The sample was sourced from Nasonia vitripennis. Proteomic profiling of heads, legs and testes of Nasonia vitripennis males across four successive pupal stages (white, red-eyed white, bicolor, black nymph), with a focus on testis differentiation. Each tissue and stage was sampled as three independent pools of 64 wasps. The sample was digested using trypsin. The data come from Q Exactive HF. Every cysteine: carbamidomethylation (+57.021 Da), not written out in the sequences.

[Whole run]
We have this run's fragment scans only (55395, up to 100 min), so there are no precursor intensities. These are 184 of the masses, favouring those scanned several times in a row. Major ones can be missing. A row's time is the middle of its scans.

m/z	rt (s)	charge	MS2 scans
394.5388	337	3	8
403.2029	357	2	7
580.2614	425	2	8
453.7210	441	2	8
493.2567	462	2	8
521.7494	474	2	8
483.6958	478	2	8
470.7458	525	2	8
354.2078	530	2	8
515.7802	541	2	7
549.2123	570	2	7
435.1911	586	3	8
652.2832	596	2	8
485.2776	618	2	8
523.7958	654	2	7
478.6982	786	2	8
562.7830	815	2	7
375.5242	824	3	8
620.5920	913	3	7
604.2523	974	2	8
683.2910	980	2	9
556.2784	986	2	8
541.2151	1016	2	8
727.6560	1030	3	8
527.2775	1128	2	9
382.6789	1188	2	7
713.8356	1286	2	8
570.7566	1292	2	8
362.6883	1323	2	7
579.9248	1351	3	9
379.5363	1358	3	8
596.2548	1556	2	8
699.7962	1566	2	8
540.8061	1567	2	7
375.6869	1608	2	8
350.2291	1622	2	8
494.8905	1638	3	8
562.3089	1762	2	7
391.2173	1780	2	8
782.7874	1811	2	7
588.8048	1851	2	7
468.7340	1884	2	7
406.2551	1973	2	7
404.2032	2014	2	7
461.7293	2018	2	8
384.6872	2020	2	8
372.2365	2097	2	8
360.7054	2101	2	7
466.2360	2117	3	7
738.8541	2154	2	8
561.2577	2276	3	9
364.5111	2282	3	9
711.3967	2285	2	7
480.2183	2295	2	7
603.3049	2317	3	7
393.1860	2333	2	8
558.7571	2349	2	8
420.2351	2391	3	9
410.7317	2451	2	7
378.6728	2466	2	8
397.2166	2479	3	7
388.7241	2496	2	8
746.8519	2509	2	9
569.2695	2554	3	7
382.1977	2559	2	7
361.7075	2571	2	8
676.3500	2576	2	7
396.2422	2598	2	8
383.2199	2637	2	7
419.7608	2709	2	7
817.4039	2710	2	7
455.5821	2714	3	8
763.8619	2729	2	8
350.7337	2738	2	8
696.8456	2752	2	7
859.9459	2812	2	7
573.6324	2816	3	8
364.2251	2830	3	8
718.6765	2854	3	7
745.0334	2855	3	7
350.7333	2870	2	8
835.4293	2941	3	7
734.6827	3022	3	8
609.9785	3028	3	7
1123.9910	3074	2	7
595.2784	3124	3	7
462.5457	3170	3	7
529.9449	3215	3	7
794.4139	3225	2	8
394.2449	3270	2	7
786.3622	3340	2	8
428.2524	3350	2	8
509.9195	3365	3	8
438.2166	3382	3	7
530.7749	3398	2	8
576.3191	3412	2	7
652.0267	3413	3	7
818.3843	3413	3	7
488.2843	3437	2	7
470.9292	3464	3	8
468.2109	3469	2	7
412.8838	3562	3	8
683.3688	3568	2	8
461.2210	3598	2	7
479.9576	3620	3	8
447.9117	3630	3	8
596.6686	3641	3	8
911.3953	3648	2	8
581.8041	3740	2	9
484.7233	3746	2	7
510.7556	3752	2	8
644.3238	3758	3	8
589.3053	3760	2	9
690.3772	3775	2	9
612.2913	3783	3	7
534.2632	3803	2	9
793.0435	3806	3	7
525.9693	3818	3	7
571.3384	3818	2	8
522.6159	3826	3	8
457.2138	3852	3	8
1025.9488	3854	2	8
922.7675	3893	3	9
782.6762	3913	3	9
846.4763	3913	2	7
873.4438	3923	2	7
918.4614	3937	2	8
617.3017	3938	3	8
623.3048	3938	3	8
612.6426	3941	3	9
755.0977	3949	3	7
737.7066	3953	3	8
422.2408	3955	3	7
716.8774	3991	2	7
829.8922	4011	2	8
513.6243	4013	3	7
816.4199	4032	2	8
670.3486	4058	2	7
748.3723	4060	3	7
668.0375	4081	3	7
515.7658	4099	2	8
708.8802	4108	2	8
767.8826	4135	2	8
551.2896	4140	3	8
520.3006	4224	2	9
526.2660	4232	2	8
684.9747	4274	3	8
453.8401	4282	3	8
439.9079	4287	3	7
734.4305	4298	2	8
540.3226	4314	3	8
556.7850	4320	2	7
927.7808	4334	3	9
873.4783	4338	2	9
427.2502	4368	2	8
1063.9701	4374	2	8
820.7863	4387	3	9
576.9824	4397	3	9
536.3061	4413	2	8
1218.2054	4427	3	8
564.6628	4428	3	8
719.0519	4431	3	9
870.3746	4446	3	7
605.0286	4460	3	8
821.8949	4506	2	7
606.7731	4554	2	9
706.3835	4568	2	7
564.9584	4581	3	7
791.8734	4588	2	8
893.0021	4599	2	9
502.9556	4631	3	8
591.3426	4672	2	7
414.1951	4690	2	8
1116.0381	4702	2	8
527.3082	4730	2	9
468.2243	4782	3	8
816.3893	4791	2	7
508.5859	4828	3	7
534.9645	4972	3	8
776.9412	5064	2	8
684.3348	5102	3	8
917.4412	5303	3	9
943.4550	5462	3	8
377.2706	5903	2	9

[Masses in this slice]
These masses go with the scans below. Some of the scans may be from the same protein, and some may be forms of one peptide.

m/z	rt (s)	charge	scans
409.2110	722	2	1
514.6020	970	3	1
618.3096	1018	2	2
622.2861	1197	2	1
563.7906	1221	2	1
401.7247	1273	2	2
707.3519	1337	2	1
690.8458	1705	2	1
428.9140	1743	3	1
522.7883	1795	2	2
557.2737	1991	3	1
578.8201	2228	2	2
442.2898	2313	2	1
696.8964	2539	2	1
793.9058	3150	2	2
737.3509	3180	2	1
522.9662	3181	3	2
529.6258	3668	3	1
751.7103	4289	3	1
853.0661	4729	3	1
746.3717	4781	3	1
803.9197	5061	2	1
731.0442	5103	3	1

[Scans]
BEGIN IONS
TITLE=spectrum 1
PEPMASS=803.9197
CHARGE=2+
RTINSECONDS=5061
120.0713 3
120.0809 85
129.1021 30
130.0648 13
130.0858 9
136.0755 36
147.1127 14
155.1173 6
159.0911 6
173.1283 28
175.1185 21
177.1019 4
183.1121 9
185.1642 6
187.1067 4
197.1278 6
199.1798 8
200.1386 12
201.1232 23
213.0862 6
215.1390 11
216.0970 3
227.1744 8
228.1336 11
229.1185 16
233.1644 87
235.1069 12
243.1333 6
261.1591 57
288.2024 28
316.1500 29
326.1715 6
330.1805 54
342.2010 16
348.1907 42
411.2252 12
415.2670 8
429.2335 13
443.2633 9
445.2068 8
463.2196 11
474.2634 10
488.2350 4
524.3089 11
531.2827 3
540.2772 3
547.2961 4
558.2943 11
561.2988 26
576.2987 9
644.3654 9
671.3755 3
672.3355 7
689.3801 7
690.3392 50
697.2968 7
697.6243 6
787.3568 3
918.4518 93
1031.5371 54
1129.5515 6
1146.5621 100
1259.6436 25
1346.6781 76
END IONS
Proposed peptide: LFSIDLLDESGEIR 99%
Protein: Replication protein A subunit (A0A7M7PZZ0)
Marked peaks: 175.1185 [y1] | 288.2024 [y2] | 474.2634 [y4] | 561.2988 [y5] | 690.3392 [y6] | 918.4518 [y8] | 1031.5371 [y9] | 1146.5621 [y10] | 1259.6436 [y11] | 1346.6781 [y12] | 261.1591 [b2] | 348.1907 [b3] | 576.2987 [b5] | 689.3801 [b6] | 672.3355 [y6-H2O] | 787.3568 [y7-H2O] | 330.1805 [b3-H2O] | 443.2633 [b4-H2O] | 558.2943 [b5-H2O] | 671.3755 [b6-H2O] | 233.1644 [a2] | 173.1283 [int(SI-CO)] | 183.1121 [int(SI-H2O)] | 199.1798 [int(LL-CO)] | 201.1232 [int(SI)] | 215.1390 [int(EI-CO)] | 227.1744 [int(LL)] | 229.1185 [int(ID)] | 235.1069 [int(FS)] | 243.1333 [int(EI)] | 316.1500 [int(SID)] | 342.2010 [int(IDL)] | 429.2335 [int(SIDL)] | 463.2196 [int(FSID)] | 120.0809 [imm(F)]

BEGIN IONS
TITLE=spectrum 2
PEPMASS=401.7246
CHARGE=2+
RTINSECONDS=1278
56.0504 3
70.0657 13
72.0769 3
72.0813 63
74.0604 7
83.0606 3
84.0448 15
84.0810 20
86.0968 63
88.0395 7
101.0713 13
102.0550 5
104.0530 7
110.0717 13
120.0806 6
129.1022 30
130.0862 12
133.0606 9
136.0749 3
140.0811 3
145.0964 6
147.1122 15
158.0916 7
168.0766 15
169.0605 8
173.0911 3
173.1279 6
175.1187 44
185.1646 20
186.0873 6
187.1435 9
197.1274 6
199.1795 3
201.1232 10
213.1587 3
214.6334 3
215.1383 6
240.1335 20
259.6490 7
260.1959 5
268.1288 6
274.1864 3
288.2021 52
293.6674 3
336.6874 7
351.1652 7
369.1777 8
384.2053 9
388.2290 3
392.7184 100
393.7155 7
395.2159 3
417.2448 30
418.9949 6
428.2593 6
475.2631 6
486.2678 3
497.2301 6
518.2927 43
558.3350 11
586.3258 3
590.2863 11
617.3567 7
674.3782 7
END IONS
Proposed peptide: QGVTELR 99%
Protein: CRAL-TRIO domain-containing protein (100120907, A0A7M7GDK3)
Marked peaks: 175.1187 [y1] | 288.2021 [y2] | 417.2448 [y3] | 518.2927 [y4] | 259.6490 [y4²⁺] | 617.3567 [y5] | 674.3782 [y6] | 186.0873 [b2] | 168.0766 [b2-H2O] | 169.0605 [b2-NH3] | 268.1288 [b3-NH3] | 369.1777 [b4-NH3] | 497.2301 [b5-H2O] | 101.0713 [a1] | 158.0916 [a2] | 392.7184 [parent-H2O²⁺] | 173.1279 [int(VT-CO)] | 201.1232 [int(VT)] | 72.0813 [imm(V)] | 74.0604 [imm(T)] | 84.0448 [imm(E-H2O)] | 86.0968 [imm(L/I)] | 102.0550 [imm(E)]

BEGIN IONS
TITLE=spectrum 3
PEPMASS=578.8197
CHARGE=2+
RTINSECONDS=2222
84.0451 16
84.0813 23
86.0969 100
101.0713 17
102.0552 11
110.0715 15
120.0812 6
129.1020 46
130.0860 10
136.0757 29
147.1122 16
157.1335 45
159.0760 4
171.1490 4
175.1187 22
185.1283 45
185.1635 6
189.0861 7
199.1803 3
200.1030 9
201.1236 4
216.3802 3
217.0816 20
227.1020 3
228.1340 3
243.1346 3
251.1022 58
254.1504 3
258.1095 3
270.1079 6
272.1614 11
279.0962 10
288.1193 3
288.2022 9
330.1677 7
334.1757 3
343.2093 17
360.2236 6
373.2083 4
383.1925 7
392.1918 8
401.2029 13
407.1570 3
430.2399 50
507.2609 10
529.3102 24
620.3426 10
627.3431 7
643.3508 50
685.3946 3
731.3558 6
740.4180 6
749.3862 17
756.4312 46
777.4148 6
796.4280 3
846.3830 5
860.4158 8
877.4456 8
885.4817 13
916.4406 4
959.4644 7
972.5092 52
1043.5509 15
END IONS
Proposed peptide: IASELNVSPAR 99%
Protein: NADP-dependent oxidoreductase domain-containing protein (100121124, A0A7M7H2X1)
Marked peaks: 175.1187 [y1] | 343.2093 [y3] | 430.2399 [y4] | 529.3102 [y5] | 643.3508 [y6] | 756.4312 [y7] | 885.4817 [y8] | 972.5092 [y9] | 1043.5509 [y10] | 185.1283 [b2] | 272.1614 [b3] | 401.2029 [b4] | 254.1504 [b3-H2O] | 383.1925 [b4-H2O] | 796.4280 [b8-H2O] | 157.1335 [a2] | 373.2083 [a4] | 159.0760 [int(AS)] | 189.0861 [int(SE-CO)] | 217.0816 [int(SE)] | 228.1340 [int(LN)] | 243.1346 [int(EL)] | 270.1079 [int(ASE-H2O)] | 288.1193 [int(ASE)] | 330.1677 [int(SEL)] | 84.0451 [imm(E-H2O)] | 86.0969 [imm(L/I)] | 102.0552 [imm(E)]
Likely also present: DYQELM(ox)NVK, charge 2, m/z 578.27; its peaks: 147.1122 [y1] | 279.0962 [b2] | 360.2236 [y3] | 407.1570 [b3] | 507.2609 [y4] | 620.3426 [y5] | 749.3862 [y6] | 877.4456 [y7]

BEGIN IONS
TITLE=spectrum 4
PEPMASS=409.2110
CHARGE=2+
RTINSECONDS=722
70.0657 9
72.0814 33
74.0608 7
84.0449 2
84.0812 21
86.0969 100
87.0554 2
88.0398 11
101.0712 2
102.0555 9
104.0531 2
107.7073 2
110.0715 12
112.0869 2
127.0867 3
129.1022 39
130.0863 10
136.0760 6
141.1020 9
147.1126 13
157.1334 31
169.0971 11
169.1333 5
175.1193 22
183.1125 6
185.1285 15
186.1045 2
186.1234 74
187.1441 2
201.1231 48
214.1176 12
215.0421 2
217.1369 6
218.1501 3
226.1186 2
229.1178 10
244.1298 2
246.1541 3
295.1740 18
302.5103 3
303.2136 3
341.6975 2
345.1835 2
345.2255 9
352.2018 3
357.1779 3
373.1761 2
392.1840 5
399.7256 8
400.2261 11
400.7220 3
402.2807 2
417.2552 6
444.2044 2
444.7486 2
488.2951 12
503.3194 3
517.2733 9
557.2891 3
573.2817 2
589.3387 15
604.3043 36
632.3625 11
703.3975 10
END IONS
Proposed peptide: NVSGDVAR 98%
Protein: Coatomer subunit gamma (A0A7M7PXV6)
Marked peaks: 175.1193 [y1] | 246.1541 [y2] | 345.2255 [y3] | 517.2733 [y5] | 604.3043 [y6] | 214.1176 [b2] | 87.0554 [a1] | 186.1234 [a2] | 226.1186 [int(VSG-H2O)] | 244.1298 [int(VSG)] | 72.0814 [imm(V)] | 88.0398 [imm(D)] | 112.0869 [imm(R-NH3)]

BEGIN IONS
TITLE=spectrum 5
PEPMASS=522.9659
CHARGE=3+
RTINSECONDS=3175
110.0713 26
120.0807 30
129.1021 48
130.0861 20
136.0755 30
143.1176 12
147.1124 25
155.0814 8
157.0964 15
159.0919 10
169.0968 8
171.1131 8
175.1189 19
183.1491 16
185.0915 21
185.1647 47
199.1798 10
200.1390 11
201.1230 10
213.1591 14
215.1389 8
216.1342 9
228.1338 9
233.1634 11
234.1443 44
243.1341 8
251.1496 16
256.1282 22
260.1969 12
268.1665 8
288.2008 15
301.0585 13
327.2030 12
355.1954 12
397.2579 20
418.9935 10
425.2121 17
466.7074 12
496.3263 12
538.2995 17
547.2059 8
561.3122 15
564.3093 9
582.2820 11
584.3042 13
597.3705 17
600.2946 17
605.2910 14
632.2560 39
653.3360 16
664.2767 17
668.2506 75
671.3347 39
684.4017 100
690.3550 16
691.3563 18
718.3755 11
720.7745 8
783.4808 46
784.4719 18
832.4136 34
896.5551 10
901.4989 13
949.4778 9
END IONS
Proposed peptide: SPAVSSAALVSTVHLK 99%
Protein: Coatomer subunit gamma (A0A7M7PXV6)
Marked peaks: 147.1124 [y1] | 260.1969 [y2] | 397.2579 [y3] | 496.3263 [y4] | 597.3705 [y5] | 684.4017 [y6] | 896.5551 [y8] | 185.0915 [b2] | 256.1282 [b3] | 355.1954 [b4] | 600.2946 [b7] | 671.3347 [b8] | 129.1021 [y1-H2O] | 130.0861 [y1-NH3] | 582.2820 [b7-H2O] | 157.0964 [a2] | 228.1338 [a3] | 327.2030 [a4] | 268.1665 [int(PAV)] | 425.2121 [int(STVH)] | 110.0713 [imm(H)]

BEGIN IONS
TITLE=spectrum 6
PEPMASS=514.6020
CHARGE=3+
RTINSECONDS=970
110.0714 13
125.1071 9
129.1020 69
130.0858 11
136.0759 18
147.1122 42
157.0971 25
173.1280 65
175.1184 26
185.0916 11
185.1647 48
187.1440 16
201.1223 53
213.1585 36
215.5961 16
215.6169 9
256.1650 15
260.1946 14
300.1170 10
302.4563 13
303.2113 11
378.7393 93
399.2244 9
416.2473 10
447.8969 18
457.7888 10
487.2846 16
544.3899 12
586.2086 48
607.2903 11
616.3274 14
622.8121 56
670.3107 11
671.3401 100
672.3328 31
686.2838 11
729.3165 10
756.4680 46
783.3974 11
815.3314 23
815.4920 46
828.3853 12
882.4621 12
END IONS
Proposed peptide: LSPSDNGDPDKIRK 90%
Protein: NADP-dependent oxidoreductase domain-containing protein (100121124, A0A7M7H2X1)
Marked peaks: 147.1122 [y1] | 303.2113 [y2] | 544.3899 [y4] | 756.4680 [y6] | 378.7393 [y6²⁺] | 622.8121 [y11²⁺] | 671.3401 [y12²⁺] | 447.8969 [y12³⁺] | 201.1223 [b2] | 129.1020 [y1-H2O] | 130.0858 [y1-NH3] | 173.1280 [a2] | 157.0971 [int(SP-CO)] | 185.0916 [int(SP)] | 300.1170 [int(PSD)] | 586.2086 [int(PSDNGD)]

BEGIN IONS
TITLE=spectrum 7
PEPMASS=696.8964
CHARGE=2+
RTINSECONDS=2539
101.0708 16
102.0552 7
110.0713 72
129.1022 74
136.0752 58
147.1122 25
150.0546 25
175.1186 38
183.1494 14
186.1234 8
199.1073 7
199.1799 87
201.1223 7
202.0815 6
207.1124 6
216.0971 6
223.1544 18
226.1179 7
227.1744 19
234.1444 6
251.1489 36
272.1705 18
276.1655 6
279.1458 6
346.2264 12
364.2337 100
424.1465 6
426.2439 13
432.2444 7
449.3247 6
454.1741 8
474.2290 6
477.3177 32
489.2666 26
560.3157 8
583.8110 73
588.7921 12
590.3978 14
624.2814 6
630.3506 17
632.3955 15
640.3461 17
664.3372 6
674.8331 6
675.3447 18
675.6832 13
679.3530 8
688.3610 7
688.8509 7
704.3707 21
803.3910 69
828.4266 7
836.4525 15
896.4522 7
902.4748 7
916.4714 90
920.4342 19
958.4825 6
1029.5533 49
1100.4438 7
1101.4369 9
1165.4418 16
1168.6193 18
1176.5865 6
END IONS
Proposed peptide: ILHLLGQEGPTSK 99%
Protein: Coatomer subunit gamma (A0A7M7PXV6)
Marked peaks: 147.1122 [y1] | 234.1444 [y2] | 432.2444 [y4] | 489.2666 [y5] | 803.3910 [y8] | 916.4714 [y9] | 1029.5533 [y10] | 583.8110 [y11²⁺] | 640.3461 [y12²⁺] | 227.1744 [b2] | 364.2337 [b3] | 477.3177 [b4] | 590.3978 [b5] | 129.1022 [y1-H2O] | 346.2264 [b3-H2O] | 199.1799 [a2] | 449.3247 [a4] | 199.1073 [int(PT)] | 223.1544 [int(LH-CO)] | 251.1489 [int(LH)] | 101.0708 [imm(Q)] | 102.0552 [imm(E)] | 110.0713 [imm(H)]

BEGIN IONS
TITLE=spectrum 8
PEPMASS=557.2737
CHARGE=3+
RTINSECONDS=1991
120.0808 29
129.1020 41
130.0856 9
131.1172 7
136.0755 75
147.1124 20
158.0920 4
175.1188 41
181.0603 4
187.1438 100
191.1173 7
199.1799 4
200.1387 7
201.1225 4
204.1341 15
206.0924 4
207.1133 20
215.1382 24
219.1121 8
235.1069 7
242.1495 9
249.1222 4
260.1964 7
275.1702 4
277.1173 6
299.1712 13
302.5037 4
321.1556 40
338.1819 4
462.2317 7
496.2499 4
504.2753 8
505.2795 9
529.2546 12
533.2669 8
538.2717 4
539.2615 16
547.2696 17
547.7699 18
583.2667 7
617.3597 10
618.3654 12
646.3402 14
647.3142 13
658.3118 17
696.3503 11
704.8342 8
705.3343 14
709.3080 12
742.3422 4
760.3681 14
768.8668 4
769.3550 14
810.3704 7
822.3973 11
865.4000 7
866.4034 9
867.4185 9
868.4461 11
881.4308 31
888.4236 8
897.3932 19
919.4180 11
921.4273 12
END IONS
Proposed peptide: none found

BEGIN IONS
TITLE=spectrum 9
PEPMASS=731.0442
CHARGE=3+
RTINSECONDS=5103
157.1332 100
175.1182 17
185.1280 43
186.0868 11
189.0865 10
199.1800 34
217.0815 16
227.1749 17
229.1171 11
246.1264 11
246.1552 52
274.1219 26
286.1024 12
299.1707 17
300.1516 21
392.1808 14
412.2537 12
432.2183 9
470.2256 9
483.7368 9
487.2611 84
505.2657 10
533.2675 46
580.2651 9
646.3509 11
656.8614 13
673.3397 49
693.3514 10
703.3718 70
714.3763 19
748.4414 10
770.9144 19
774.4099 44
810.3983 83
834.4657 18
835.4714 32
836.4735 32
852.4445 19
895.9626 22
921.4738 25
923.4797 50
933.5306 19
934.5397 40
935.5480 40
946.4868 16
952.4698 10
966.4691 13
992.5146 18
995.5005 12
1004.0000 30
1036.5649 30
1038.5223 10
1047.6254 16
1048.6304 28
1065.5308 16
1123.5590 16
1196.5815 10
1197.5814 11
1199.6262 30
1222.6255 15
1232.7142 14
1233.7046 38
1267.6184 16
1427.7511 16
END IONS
Proposed peptide: ALDTSYLDLYLIHWPGASR 99%
Protein: NADP-dependent oxidoreductase domain-containing protein (100121124, A0A7M7H2X1)
Marked peaks: 175.1182 [y1] | 487.2611 [y5] | 673.3397 [y6] | 810.3983 [y7] | 923.4797 [y8] | 1036.5649 [y9] | 1199.6262 [y10] | 656.8614 [y11²⁺] | 1427.7511 [y12] | 714.3763 [y12²⁺] | 770.9144 [y13²⁺] | 852.4445 [y14²⁺] | 895.9626 [y15²⁺] | 946.4868 [y16²⁺] | 1004.0000 [y17²⁺] | 185.1280 [b2] | 300.1516 [b3] | 470.2256 [b5-H2O] | 157.1332 [a2] | 189.0865 [int(TS)] | 199.1800 [int(LI-CO)] | 217.0815 [int(DT)] | 227.1749 [int(LI)] | 229.1171 [int(LD)] | 392.1808 [int(YLD)] | 505.2657 [int(YLDL)]
Likely also present: ICLLDDHVVMAFAGLTADAR, charge 3, m/z 730.04; its peaks: 246.1552 [y2] | 274.1219 [b2] | 432.2183 [y4] | 533.2675 [y5] | 646.3509 [y6] | 703.3718 [y7] | 774.4099 [y8] | 921.4738 [y9] | 966.4691 [b8] | 992.5146 [y10] | 1065.5308 [b9] | 1123.5590 [y11] | 1196.5815 [b10] | 1222.6255 [y12] | 1267.6184 [b11]

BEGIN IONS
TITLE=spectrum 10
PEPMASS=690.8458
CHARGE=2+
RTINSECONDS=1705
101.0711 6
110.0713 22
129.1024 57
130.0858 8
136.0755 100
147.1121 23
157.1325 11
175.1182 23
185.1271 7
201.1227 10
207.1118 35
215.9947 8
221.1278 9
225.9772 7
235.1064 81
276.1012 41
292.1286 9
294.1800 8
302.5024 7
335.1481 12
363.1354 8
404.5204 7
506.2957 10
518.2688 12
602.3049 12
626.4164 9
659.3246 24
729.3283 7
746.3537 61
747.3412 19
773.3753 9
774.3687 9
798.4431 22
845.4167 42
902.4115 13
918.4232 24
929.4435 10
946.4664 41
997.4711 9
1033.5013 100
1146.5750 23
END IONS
Proposed peptide: YAISTVNNGGTQR 99%
Protein: Replication protein A subunit (A0A7M7PZZ0)
Marked peaks: 175.1182 [y1] | 518.2688 [y5] | 746.3537 [y7] | 845.4167 [y8] | 946.4664 [y9] | 1033.5013 [y10] | 1146.5750 [y11] | 235.1064 [b2] | 729.3283 [y7-NH3] | 929.4435 [y9-NH3] | 207.1118 [a2] | 157.1325 [int(AI-CO)] | 185.1271 [int(AI)] | 201.1227 [int(IS)] | 101.0711 [imm(Q)] | 136.0755 [imm(Y)]

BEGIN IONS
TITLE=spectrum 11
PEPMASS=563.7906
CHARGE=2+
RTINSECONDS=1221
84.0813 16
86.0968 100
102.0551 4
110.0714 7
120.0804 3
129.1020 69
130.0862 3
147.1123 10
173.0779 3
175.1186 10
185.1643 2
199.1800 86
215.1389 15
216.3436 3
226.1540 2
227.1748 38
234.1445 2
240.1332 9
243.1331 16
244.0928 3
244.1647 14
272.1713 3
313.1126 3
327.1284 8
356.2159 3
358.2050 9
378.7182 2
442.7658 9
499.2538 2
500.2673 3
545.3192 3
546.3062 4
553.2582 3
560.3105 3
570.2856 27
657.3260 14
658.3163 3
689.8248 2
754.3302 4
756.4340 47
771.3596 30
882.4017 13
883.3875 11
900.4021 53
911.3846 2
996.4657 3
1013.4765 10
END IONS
Proposed peptide: ILENSPDNPK 99%
Protein: NADP-dependent oxidoreductase domain-containing protein (100121124, A0A7M7H2X1)
Marked peaks: 147.1123 [y1] | 244.1647 [y2] | 358.2050 [y3] | 570.2856 [y5] | 771.3596 [y7] | 900.4021 [y8] | 1013.4765 [y9] | 227.1748 [b2] | 356.2159 [b3] | 129.1020 [y1-H2O] | 130.0862 [y1-NH3] | 226.1540 [y2-H2O] | 553.2582 [y5-NH3] | 754.3302 [y7-NH3] | 996.4657 [y9-NH3] | 199.1800 [a2] | 215.1389 [int(LE-CO)] | 243.1331 [int(LE)] | 244.0928 [int(EN)] | 327.1284 [int(PDN)] | 84.0813 [imm(K-NH3)] | 86.0968 [imm(L/I)] | 102.0551 [imm(E)]

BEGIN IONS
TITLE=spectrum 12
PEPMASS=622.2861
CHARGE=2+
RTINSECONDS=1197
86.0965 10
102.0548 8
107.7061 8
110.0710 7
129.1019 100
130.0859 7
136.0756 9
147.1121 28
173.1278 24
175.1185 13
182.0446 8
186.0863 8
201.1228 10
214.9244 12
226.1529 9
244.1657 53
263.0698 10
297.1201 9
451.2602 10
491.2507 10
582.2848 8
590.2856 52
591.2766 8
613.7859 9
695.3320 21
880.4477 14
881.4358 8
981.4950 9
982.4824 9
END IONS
Proposed peptide: DM(ox)TGKEDLYR 99%
Protein: Coatomer subunit gamma (A0A7M7PXV6)
Marked peaks: 175.1185 [y1] | 451.2602 [y3] | 695.3320 [y5] | 880.4477 [y7] | 981.4950 [y8] | 491.2507 [y8²⁺] | 263.0698 [b2] | 590.2856 [parent-CH4SO²⁺] | 86.0965 [imm(L/I)] | 102.0548 [imm(E)] | 136.0756 [imm(Y)]

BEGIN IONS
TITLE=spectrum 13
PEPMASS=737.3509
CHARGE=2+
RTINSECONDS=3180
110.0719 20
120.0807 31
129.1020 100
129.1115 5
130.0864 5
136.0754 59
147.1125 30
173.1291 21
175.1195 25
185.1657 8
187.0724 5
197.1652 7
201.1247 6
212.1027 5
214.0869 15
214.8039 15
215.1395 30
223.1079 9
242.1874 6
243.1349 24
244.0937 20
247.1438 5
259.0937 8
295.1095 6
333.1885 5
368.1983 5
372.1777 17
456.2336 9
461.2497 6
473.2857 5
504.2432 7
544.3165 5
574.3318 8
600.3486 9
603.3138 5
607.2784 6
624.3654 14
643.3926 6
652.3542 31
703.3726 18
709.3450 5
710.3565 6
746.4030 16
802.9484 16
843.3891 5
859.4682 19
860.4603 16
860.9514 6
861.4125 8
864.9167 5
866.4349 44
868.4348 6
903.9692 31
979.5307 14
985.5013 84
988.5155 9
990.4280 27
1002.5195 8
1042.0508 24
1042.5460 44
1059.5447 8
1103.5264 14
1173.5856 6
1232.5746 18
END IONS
Proposed peptide: none found
A peptide near this m/z would explain some peaks: SLTNAESEVAALNR, charge 2, m/z 737.88; its peaks: 175.1195 [y1] | 201.1247 [b2] | 473.2857 [y4] | 544.3165 [y5] | 643.3926 [y6] | 859.4682 [y8] | 1059.5447 [y10] | 1173.5856 [y11]

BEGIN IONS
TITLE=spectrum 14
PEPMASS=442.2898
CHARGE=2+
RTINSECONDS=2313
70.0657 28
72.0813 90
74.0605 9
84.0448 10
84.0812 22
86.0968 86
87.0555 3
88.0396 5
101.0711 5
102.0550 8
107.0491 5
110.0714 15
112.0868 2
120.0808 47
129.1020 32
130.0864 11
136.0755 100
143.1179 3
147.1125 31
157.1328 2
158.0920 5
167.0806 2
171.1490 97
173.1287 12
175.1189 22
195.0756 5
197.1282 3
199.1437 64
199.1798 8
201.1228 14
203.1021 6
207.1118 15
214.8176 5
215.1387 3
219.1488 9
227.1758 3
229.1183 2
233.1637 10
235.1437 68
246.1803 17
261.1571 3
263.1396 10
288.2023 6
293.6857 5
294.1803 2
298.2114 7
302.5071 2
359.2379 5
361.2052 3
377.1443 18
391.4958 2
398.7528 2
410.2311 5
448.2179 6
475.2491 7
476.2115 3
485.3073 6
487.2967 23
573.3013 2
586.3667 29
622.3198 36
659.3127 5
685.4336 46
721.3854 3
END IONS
Proposed peptide: VVVVQAIR 99%
Protein: Coatomer subunit gamma (A0A7M7PXV6)
Marked peaks: 175.1189 [y1] | 288.2023 [y2] | 359.2379 [y3] | 487.2967 [y4] | 586.3667 [y5] | 293.6857 [y5²⁺] | 685.4336 [y6] | 199.1437 [b2] | 298.2114 [b3] | 158.0920 [y1-NH3] | 171.1490 [a2] | 72.0813 [imm(V)] | 84.0448 [imm(Q-NH3)] | 86.0968 [imm(L/I)] | 101.0711 [imm(Q)] | 112.0868 [imm(R-NH3)]
Likely also present: YVFNDVK, charge 2, m/z 442.73; its peaks: 147.1125 [y1] | 246.1803 [y2] | 263.1396 [b2] | 361.2052 [y3] | 475.2491 [y4] | 622.3198 [y5] | 721.3854 [y6]

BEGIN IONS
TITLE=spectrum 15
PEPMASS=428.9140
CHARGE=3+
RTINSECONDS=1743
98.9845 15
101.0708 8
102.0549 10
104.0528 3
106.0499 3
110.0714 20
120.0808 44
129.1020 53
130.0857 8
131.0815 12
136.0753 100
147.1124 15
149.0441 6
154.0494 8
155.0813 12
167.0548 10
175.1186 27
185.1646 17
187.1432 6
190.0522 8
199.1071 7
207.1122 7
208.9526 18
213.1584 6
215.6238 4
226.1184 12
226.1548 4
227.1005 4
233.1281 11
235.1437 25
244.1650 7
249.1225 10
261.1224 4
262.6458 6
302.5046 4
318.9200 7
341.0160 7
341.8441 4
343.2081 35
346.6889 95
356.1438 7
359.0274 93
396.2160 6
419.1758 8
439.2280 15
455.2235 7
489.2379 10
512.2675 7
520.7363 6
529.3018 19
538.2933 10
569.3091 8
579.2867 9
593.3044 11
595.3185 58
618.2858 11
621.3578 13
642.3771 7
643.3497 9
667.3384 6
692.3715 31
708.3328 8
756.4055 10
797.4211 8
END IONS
Relative to scan 3, this peptide measures about 128.10 Da heavier. Recurring here: scan 3's y1, y3 and y6. Moved by the same mass: scan 3's b4 to 529.3018 (b5 here).
Proposed peptide: KIASELNVSPAR 90%
Protein: NADP-dependent oxidoreductase domain-containing protein (100121124, A0A7M7H2X1)
Marked peaks: 175.1186 [y1] | 343.2081 [y3] | 215.6238 [y4²⁺] | 643.3497 [y6] | 529.3018 [b5] | 642.3771 [b6] | 207.1122 [y4-NH3²⁺] | 512.2675 [b5-NH3] | 102.0549 [imm(E)]

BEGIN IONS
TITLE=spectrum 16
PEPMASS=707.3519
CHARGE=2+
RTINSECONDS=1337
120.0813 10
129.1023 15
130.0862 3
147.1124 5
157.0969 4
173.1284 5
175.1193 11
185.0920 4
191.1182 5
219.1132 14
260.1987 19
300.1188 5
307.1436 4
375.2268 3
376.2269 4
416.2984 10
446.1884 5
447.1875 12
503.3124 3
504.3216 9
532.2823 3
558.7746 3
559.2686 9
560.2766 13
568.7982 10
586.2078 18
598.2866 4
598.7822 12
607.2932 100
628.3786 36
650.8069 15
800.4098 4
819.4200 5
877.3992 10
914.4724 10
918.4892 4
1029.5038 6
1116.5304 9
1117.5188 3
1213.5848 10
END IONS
Compared with scan 6, the neutral mass is about 128.09 Da lighter. Shifted by that mass, divided by the ion's charge: that scan's y2 to 175.1193 (y1 here), y4 to 416.2984 (y3 here), y6 to 628.3786 (y5 here), y11²⁺ to 558.7746 (y10²⁺ here), y12²⁺ to 607.2932 (y11²⁺ here).
Proposed peptide: LSPSDNGDPDKIR 99%
Protein: NADP-dependent oxidoreductase domain-containing protein (100121124, A0A7M7H2X1)
Marked peaks: 175.1193 [y1] | 416.2984 [y3] | 628.3786 [y5] | 914.4724 [y8] | 1029.5038 [y9] | 1116.5304 [y10] | 558.7746 [y10²⁺] | 1213.5848 [y11] | 607.2932 [y11²⁺] | 650.8069 [y12²⁺] | 598.2866 [y11-H2O²⁺] | 598.7822 [y11-NH3²⁺] | 173.1284 [a2] | 157.0969 [int(SP-CO)] | 185.0920 [int(SP)] | 300.1188 [int(PSD)] | 586.2078 [int(PSDNGD)]

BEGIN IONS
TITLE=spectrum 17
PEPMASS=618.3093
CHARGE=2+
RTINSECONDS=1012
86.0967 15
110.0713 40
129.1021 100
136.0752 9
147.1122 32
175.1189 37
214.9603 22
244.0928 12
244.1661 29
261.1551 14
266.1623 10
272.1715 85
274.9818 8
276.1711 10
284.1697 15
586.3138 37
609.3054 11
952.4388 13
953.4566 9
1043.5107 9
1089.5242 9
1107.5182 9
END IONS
Proposed peptide: unknown

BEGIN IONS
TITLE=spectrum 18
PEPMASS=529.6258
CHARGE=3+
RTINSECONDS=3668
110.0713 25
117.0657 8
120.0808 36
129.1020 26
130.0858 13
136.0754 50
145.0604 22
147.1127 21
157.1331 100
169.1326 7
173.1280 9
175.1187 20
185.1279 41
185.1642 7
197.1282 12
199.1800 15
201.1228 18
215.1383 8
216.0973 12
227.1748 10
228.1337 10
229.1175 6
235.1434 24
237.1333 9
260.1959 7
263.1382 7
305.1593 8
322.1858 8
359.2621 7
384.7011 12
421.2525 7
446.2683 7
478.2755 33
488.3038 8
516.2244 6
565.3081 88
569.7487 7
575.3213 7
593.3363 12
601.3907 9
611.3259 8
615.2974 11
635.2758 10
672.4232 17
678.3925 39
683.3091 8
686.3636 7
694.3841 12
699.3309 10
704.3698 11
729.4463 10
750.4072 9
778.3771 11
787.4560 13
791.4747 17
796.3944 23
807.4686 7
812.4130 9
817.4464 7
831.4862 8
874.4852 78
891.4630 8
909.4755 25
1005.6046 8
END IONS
Proposed peptide: SGATQHTLLLSGVFR 99%
Protein: Coatomer subunit gamma (A0A7M7PXV6)
Marked peaks: 175.1187 [y1] | 322.1858 [y2] | 421.2525 [y3] | 478.2755 [y4] | 565.3081 [y5] | 678.3925 [y6] | 791.4747 [y7] | 1005.6046 [y9] | 145.0604 [b2] | 216.0973 [b3] | 683.3091 [b7] | 796.3944 [b8] | 909.4755 [b9] | 305.1593 [y2-NH3] | 778.3771 [b8-H2O] | 891.4630 [b9-H2O] | 117.0657 [a2] | 110.0713 [imm(H)] | 120.0808 [imm(F)]
Likely also present: HPDADVM(ox)ITFASLR, charge 3, m/z 530.26; its peaks: 446.2683 [y4] | 593.3363 [y5] | 635.2758 [b6] | 694.3841 [y6] | 807.4686 [y7]

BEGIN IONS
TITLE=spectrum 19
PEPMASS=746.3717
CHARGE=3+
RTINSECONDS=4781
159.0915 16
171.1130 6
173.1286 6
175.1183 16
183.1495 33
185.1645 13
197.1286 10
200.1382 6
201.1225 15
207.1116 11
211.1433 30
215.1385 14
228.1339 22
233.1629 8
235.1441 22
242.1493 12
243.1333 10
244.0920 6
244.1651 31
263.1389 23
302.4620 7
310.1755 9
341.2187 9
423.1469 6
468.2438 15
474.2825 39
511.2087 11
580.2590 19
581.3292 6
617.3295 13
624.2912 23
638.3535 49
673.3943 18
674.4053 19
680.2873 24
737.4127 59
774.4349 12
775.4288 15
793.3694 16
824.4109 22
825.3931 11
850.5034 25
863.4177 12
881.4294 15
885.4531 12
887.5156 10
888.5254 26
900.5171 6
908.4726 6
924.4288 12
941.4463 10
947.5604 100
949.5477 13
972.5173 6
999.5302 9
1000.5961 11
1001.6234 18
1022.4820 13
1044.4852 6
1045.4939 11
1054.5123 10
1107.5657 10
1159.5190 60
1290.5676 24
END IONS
Proposed peptide: NCVHLLSGYDMPLVGIGTYK 99%
Protein: NADP-dependent oxidoreductase domain-containing protein (100121124, A0A7M7H2X1)
Marked peaks: 310.1755 [y2] | 468.2438 [y4] | 581.3292 [y5] | 638.3535 [y6] | 737.4127 [y7] | 850.5034 [y8] | 947.5604 [y9] | 474.2825 [y9²⁺] | 511.2087 [b4] | 624.2912 [b5] | 824.4109 [b7] | 881.4294 [b8] | 1044.4852 [b9] | 1159.5190 [b10] | 580.2590 [b10²⁺] | 1290.5676 [b11] | 885.4531 [b16²⁺] | 863.4177 [b8-H2O] | 171.1130 [int(GI)] | 173.1286 [int(LS-CO)] | 183.1495 [int(PL-CO)] | 201.1225 [int(LS)] | 211.1433 [int(PL)] | 228.1339 [int(GIG)]

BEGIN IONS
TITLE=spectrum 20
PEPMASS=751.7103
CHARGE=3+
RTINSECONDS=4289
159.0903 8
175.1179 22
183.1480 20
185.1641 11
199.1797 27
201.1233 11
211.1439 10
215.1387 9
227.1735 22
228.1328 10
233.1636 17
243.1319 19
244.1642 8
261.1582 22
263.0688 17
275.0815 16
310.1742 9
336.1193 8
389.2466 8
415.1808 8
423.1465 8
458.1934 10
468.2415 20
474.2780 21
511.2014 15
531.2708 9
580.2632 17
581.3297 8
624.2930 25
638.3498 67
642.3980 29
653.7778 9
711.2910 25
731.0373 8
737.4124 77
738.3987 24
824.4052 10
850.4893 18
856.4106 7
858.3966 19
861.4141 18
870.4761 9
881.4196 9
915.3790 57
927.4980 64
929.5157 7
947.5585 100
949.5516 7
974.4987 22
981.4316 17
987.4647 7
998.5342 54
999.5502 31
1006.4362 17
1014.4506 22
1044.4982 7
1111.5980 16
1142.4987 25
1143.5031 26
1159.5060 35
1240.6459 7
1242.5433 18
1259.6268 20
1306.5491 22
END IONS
Against scan 19, this peptide measures about 16.02 Da heavier. Recurring here: scan 19's y2, y4, y5, y6, y7, y8, y9 and y9²⁺.
Proposed peptide: NCVHLLSGYDM(ox)PLVGIGTYK 90%
Protein: NADP-dependent oxidoreductase domain-containing protein (100121124, A0A7M7H2X1)
Marked peaks: 310.1742 [y2] | 468.2415 [y4] | 581.3297 [y5] | 638.3498 [y6] | 737.4124 [y7] | 850.4893 [y8] | 947.5585 [y9] | 474.2780 [y9²⁺] | 275.0815 [b2] | 511.2014 [b4] | 624.2930 [b5] | 824.4052 [b7] | 881.4196 [b8] | 1044.4982 [b9] | 1159.5060 [b10] | 580.2632 [b10²⁺] | 1306.5491 [b11] | 653.7778 [b11²⁺] | 1142.4987 [b10-NH3] | 1242.5433 [b11-CH4SO] | 228.1328 [int(GIG)] | 336.1193 [int(GYD)] | 423.1465 [int(SGYD)] | 1143.5031 [b10-NH3 iso1]

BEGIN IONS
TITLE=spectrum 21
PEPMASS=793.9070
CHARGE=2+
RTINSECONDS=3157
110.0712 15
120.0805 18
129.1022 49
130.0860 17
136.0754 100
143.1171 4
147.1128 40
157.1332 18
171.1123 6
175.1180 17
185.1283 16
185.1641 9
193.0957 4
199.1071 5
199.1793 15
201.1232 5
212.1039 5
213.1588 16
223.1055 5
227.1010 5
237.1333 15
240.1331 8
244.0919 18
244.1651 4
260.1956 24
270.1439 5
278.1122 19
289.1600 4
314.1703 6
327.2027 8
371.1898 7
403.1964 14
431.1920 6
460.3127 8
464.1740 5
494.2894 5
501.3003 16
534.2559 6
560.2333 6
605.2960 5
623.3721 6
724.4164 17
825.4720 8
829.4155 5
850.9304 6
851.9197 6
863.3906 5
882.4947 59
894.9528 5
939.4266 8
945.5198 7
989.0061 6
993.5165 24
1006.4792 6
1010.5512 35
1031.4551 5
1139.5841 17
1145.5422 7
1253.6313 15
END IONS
Proposed peptide: LGYNEQGTTYTVLK 99%
Protein: Coatomer subunit gamma (A0A7M7PXV6)
Marked peaks: 147.1128 [y1] | 260.1956 [y2] | 460.3127 [y4] | 623.3721 [y5] | 724.4164 [y6] | 825.4720 [y7] | 882.4947 [y8] | 1010.5512 [y9] | 1139.5841 [y10] | 1253.6313 [y11] | 171.1123 [b2] | 863.3906 [b8] | 129.1022 [y1-H2O] | 130.0860 [y1-NH3] | 993.5165 [y9-NH3] | 431.1920 [b4-NH3] | 560.2333 [b5-NH3] | 143.1171 [a2] | 185.1641 [int(VL-CO)] | 201.1232 [int(TV)] | 213.1588 [int(VL)] | 244.0919 [int(NE)] | 278.1122 [int(YN)] | 464.1740 [int(GYNE)] | 136.0754 [imm(Y)]

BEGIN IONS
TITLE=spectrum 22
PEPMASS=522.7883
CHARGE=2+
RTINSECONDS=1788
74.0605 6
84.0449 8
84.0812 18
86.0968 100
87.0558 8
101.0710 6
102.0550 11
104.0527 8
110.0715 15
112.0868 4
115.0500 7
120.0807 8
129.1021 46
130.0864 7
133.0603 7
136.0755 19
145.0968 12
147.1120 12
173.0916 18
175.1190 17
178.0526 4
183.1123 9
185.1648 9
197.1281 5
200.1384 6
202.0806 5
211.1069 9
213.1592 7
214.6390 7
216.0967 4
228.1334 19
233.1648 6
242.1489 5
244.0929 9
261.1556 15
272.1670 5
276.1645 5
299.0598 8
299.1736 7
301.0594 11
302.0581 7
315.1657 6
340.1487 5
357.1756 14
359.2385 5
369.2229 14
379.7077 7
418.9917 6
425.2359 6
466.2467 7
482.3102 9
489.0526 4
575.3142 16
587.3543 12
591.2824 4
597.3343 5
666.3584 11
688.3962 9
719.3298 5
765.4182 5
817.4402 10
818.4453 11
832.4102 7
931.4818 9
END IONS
Proposed peptide: INELSNIKN 99%
Protein: Replication protein A subunit (A0A7M7PZZ0)
Marked peaks: 133.0603 [y1] | 261.1556 [y2] | 575.3142 [y5] | 688.3962 [y6] | 817.4402 [y7] | 931.4818 [y8] | 466.2467 [y8²⁺] | 228.1334 [b2] | 357.1756 [b3] | 115.0500 [y1-H2O] | 211.1069 [b2-NH3] | 340.1487 [b3-NH3] | 200.1384 [a2] | 315.1657 [int(LSN)] | 84.0449 [imm(E-H2O)] | 84.0812 [imm(K-NH3)] | 86.0968 [imm(L/I)] | 87.0558 [imm(N)] | 102.0550 [imm(E)] | 818.4453 [y7 iso1]

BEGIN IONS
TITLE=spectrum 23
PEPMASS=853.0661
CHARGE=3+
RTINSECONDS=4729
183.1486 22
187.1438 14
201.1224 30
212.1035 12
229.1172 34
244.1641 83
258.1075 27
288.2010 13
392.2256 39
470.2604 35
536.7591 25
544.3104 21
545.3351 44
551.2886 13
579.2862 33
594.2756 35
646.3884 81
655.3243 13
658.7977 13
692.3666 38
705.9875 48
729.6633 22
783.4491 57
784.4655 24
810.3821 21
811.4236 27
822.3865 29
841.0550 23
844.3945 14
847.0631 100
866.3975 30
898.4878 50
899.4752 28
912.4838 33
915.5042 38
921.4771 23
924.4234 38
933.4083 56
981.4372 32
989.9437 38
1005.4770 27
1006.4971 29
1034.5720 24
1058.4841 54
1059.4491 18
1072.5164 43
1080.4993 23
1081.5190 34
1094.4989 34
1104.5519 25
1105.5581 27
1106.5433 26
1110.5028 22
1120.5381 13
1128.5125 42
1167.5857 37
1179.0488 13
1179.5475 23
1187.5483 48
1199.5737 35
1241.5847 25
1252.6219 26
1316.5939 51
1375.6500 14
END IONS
Proposed peptide: EAGLAHLCEFIEDCEHTSLAVR 99%
Protein: Coatomer subunit gamma (A0A7M7PXV6)
Marked peaks: 545.3351 [y5] | 646.3884 [y6] | 783.4491 [y7] | 392.2256 [y7²⁺] | 912.4838 [y8] | 1072.5164 [y9] | 536.7591 [y9²⁺] | 1187.5483 [y10] | 594.2756 [y10²⁺] | 1316.5939 [y11] | 658.7977 [y11²⁺] | 933.4083 [y15²⁺] | 989.9437 [y16²⁺] | 1058.4841 [y17²⁺] | 1179.0488 [y20²⁺] | 258.1075 [b3] | 579.2862 [b6] | 692.3666 [b7] | 981.4372 [b9] | 1128.5125 [b10] | 1241.5847 [b11] | 844.3945 [y14-H2O²⁺] | 924.4234 [y15-H2O²⁺] | 1110.5028 [b10-H2O] | 551.2886 [a6] | 847.0631 [parent-H2O³⁺] | 201.1224 [int(SL)] | 1179.5475 [y20²⁺ iso1]

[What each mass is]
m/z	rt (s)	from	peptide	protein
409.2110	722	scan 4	NVSGDVAR	Coatomer subunit gamma (A0A7M7PXV6)
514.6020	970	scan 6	LSPSDNGDPDKIRK	NADP-dependent oxidoreductase domain-containing protein (A0A7M7H2X1)
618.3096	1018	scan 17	unlabelled	-
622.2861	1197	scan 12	DM(ox)TGKEDLYR	Coatomer subunit gamma (A0A7M7PXV6)
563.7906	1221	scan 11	ILENSPDNPK	NADP-dependent oxidoreductase domain-containing protein (A0A7M7H2X1)
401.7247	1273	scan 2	QGVTELR	CRAL-TRIO domain-containing protein (A0A7M7GDK3)
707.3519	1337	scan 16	LSPSDNGDPDKIR	NADP-dependent oxidoreductase domain-containing protein (A0A7M7H2X1)
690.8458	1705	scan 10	YAISTVNNGGTQR	Replication protein A subunit (A0A7M7PZZ0)
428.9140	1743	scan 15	KIASELNVSPAR	NADP-dependent oxidoreductase domain-containing protein (A0A7M7H2X1)
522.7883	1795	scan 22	INELSNIKN	Replication protein A subunit (A0A7M7PZZ0)
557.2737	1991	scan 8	unlabelled	-
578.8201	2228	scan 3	IASELNVSPAR	NADP-dependent oxidoreductase domain-containing protein (A0A7M7H2X1)
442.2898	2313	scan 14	VVVVQAIR	Coatomer subunit gamma (A0A7M7PXV6)
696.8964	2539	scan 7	ILHLLGQEGPTSK	Coatomer subunit gamma (A0A7M7PXV6)
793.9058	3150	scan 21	LGYNEQGTTYTVLK	Coatomer subunit gamma (A0A7M7PXV6)
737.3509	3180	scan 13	unlabelled	-
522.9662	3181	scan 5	SPAVSSAALVSTVHLK	Coatomer subunit gamma (A0A7M7PXV6)
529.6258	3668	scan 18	SGATQHTLLLSGVFR	Coatomer subunit gamma (A0A7M7PXV6)
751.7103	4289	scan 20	NCVHLLSGYDM(ox)PLVGIGTYK	NADP-dependent oxidoreductase domain-containing protein (A0A7M7H2X1)
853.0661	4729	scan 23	EAGLAHLCEFIEDCEHTSLAVR	Coatomer subunit gamma (A0A7M7PXV6)
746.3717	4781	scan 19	NCVHLLSGYDMPLVGIGTYK	NADP-dependent oxidoreductase domain-containing protein (A0A7M7H2X1)
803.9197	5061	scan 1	LFSIDLLDESGEIR	Replication protein A subunit (A0A7M7PZZ0)
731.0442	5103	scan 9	ALDTSYLDLYLIHWPGASR	NADP-dependent oxidoreductase domain-containing protein (A0A7M7H2X1)

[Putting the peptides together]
- Scans 1, 10 and 22: 3 peptides of Replication protein A subunit (A0A7M7PZZ0). These scans cover residues 80-92, 208-221 and 598-606 of its 606 residues.
- Scans 3, 6, 9, 11, 15, 16, 19 and 20: 7 peptides of NADP-dependent oxidoreductase domain-containing protein (100121124, A0A7M7H2X1). These scans cover residues 6-25, 83-96, 104-132 and 224-235 of its 292 residues.
- Scans 4, 5, 7, 12, 14, 18, 21 and 23: 8 peptides of Coatomer subunit gamma (A0A7M7PXV6). These scans cover residues 111-120, 151-174, 374-381, 430-464, 692-705 and 820-834 of its 873 residues.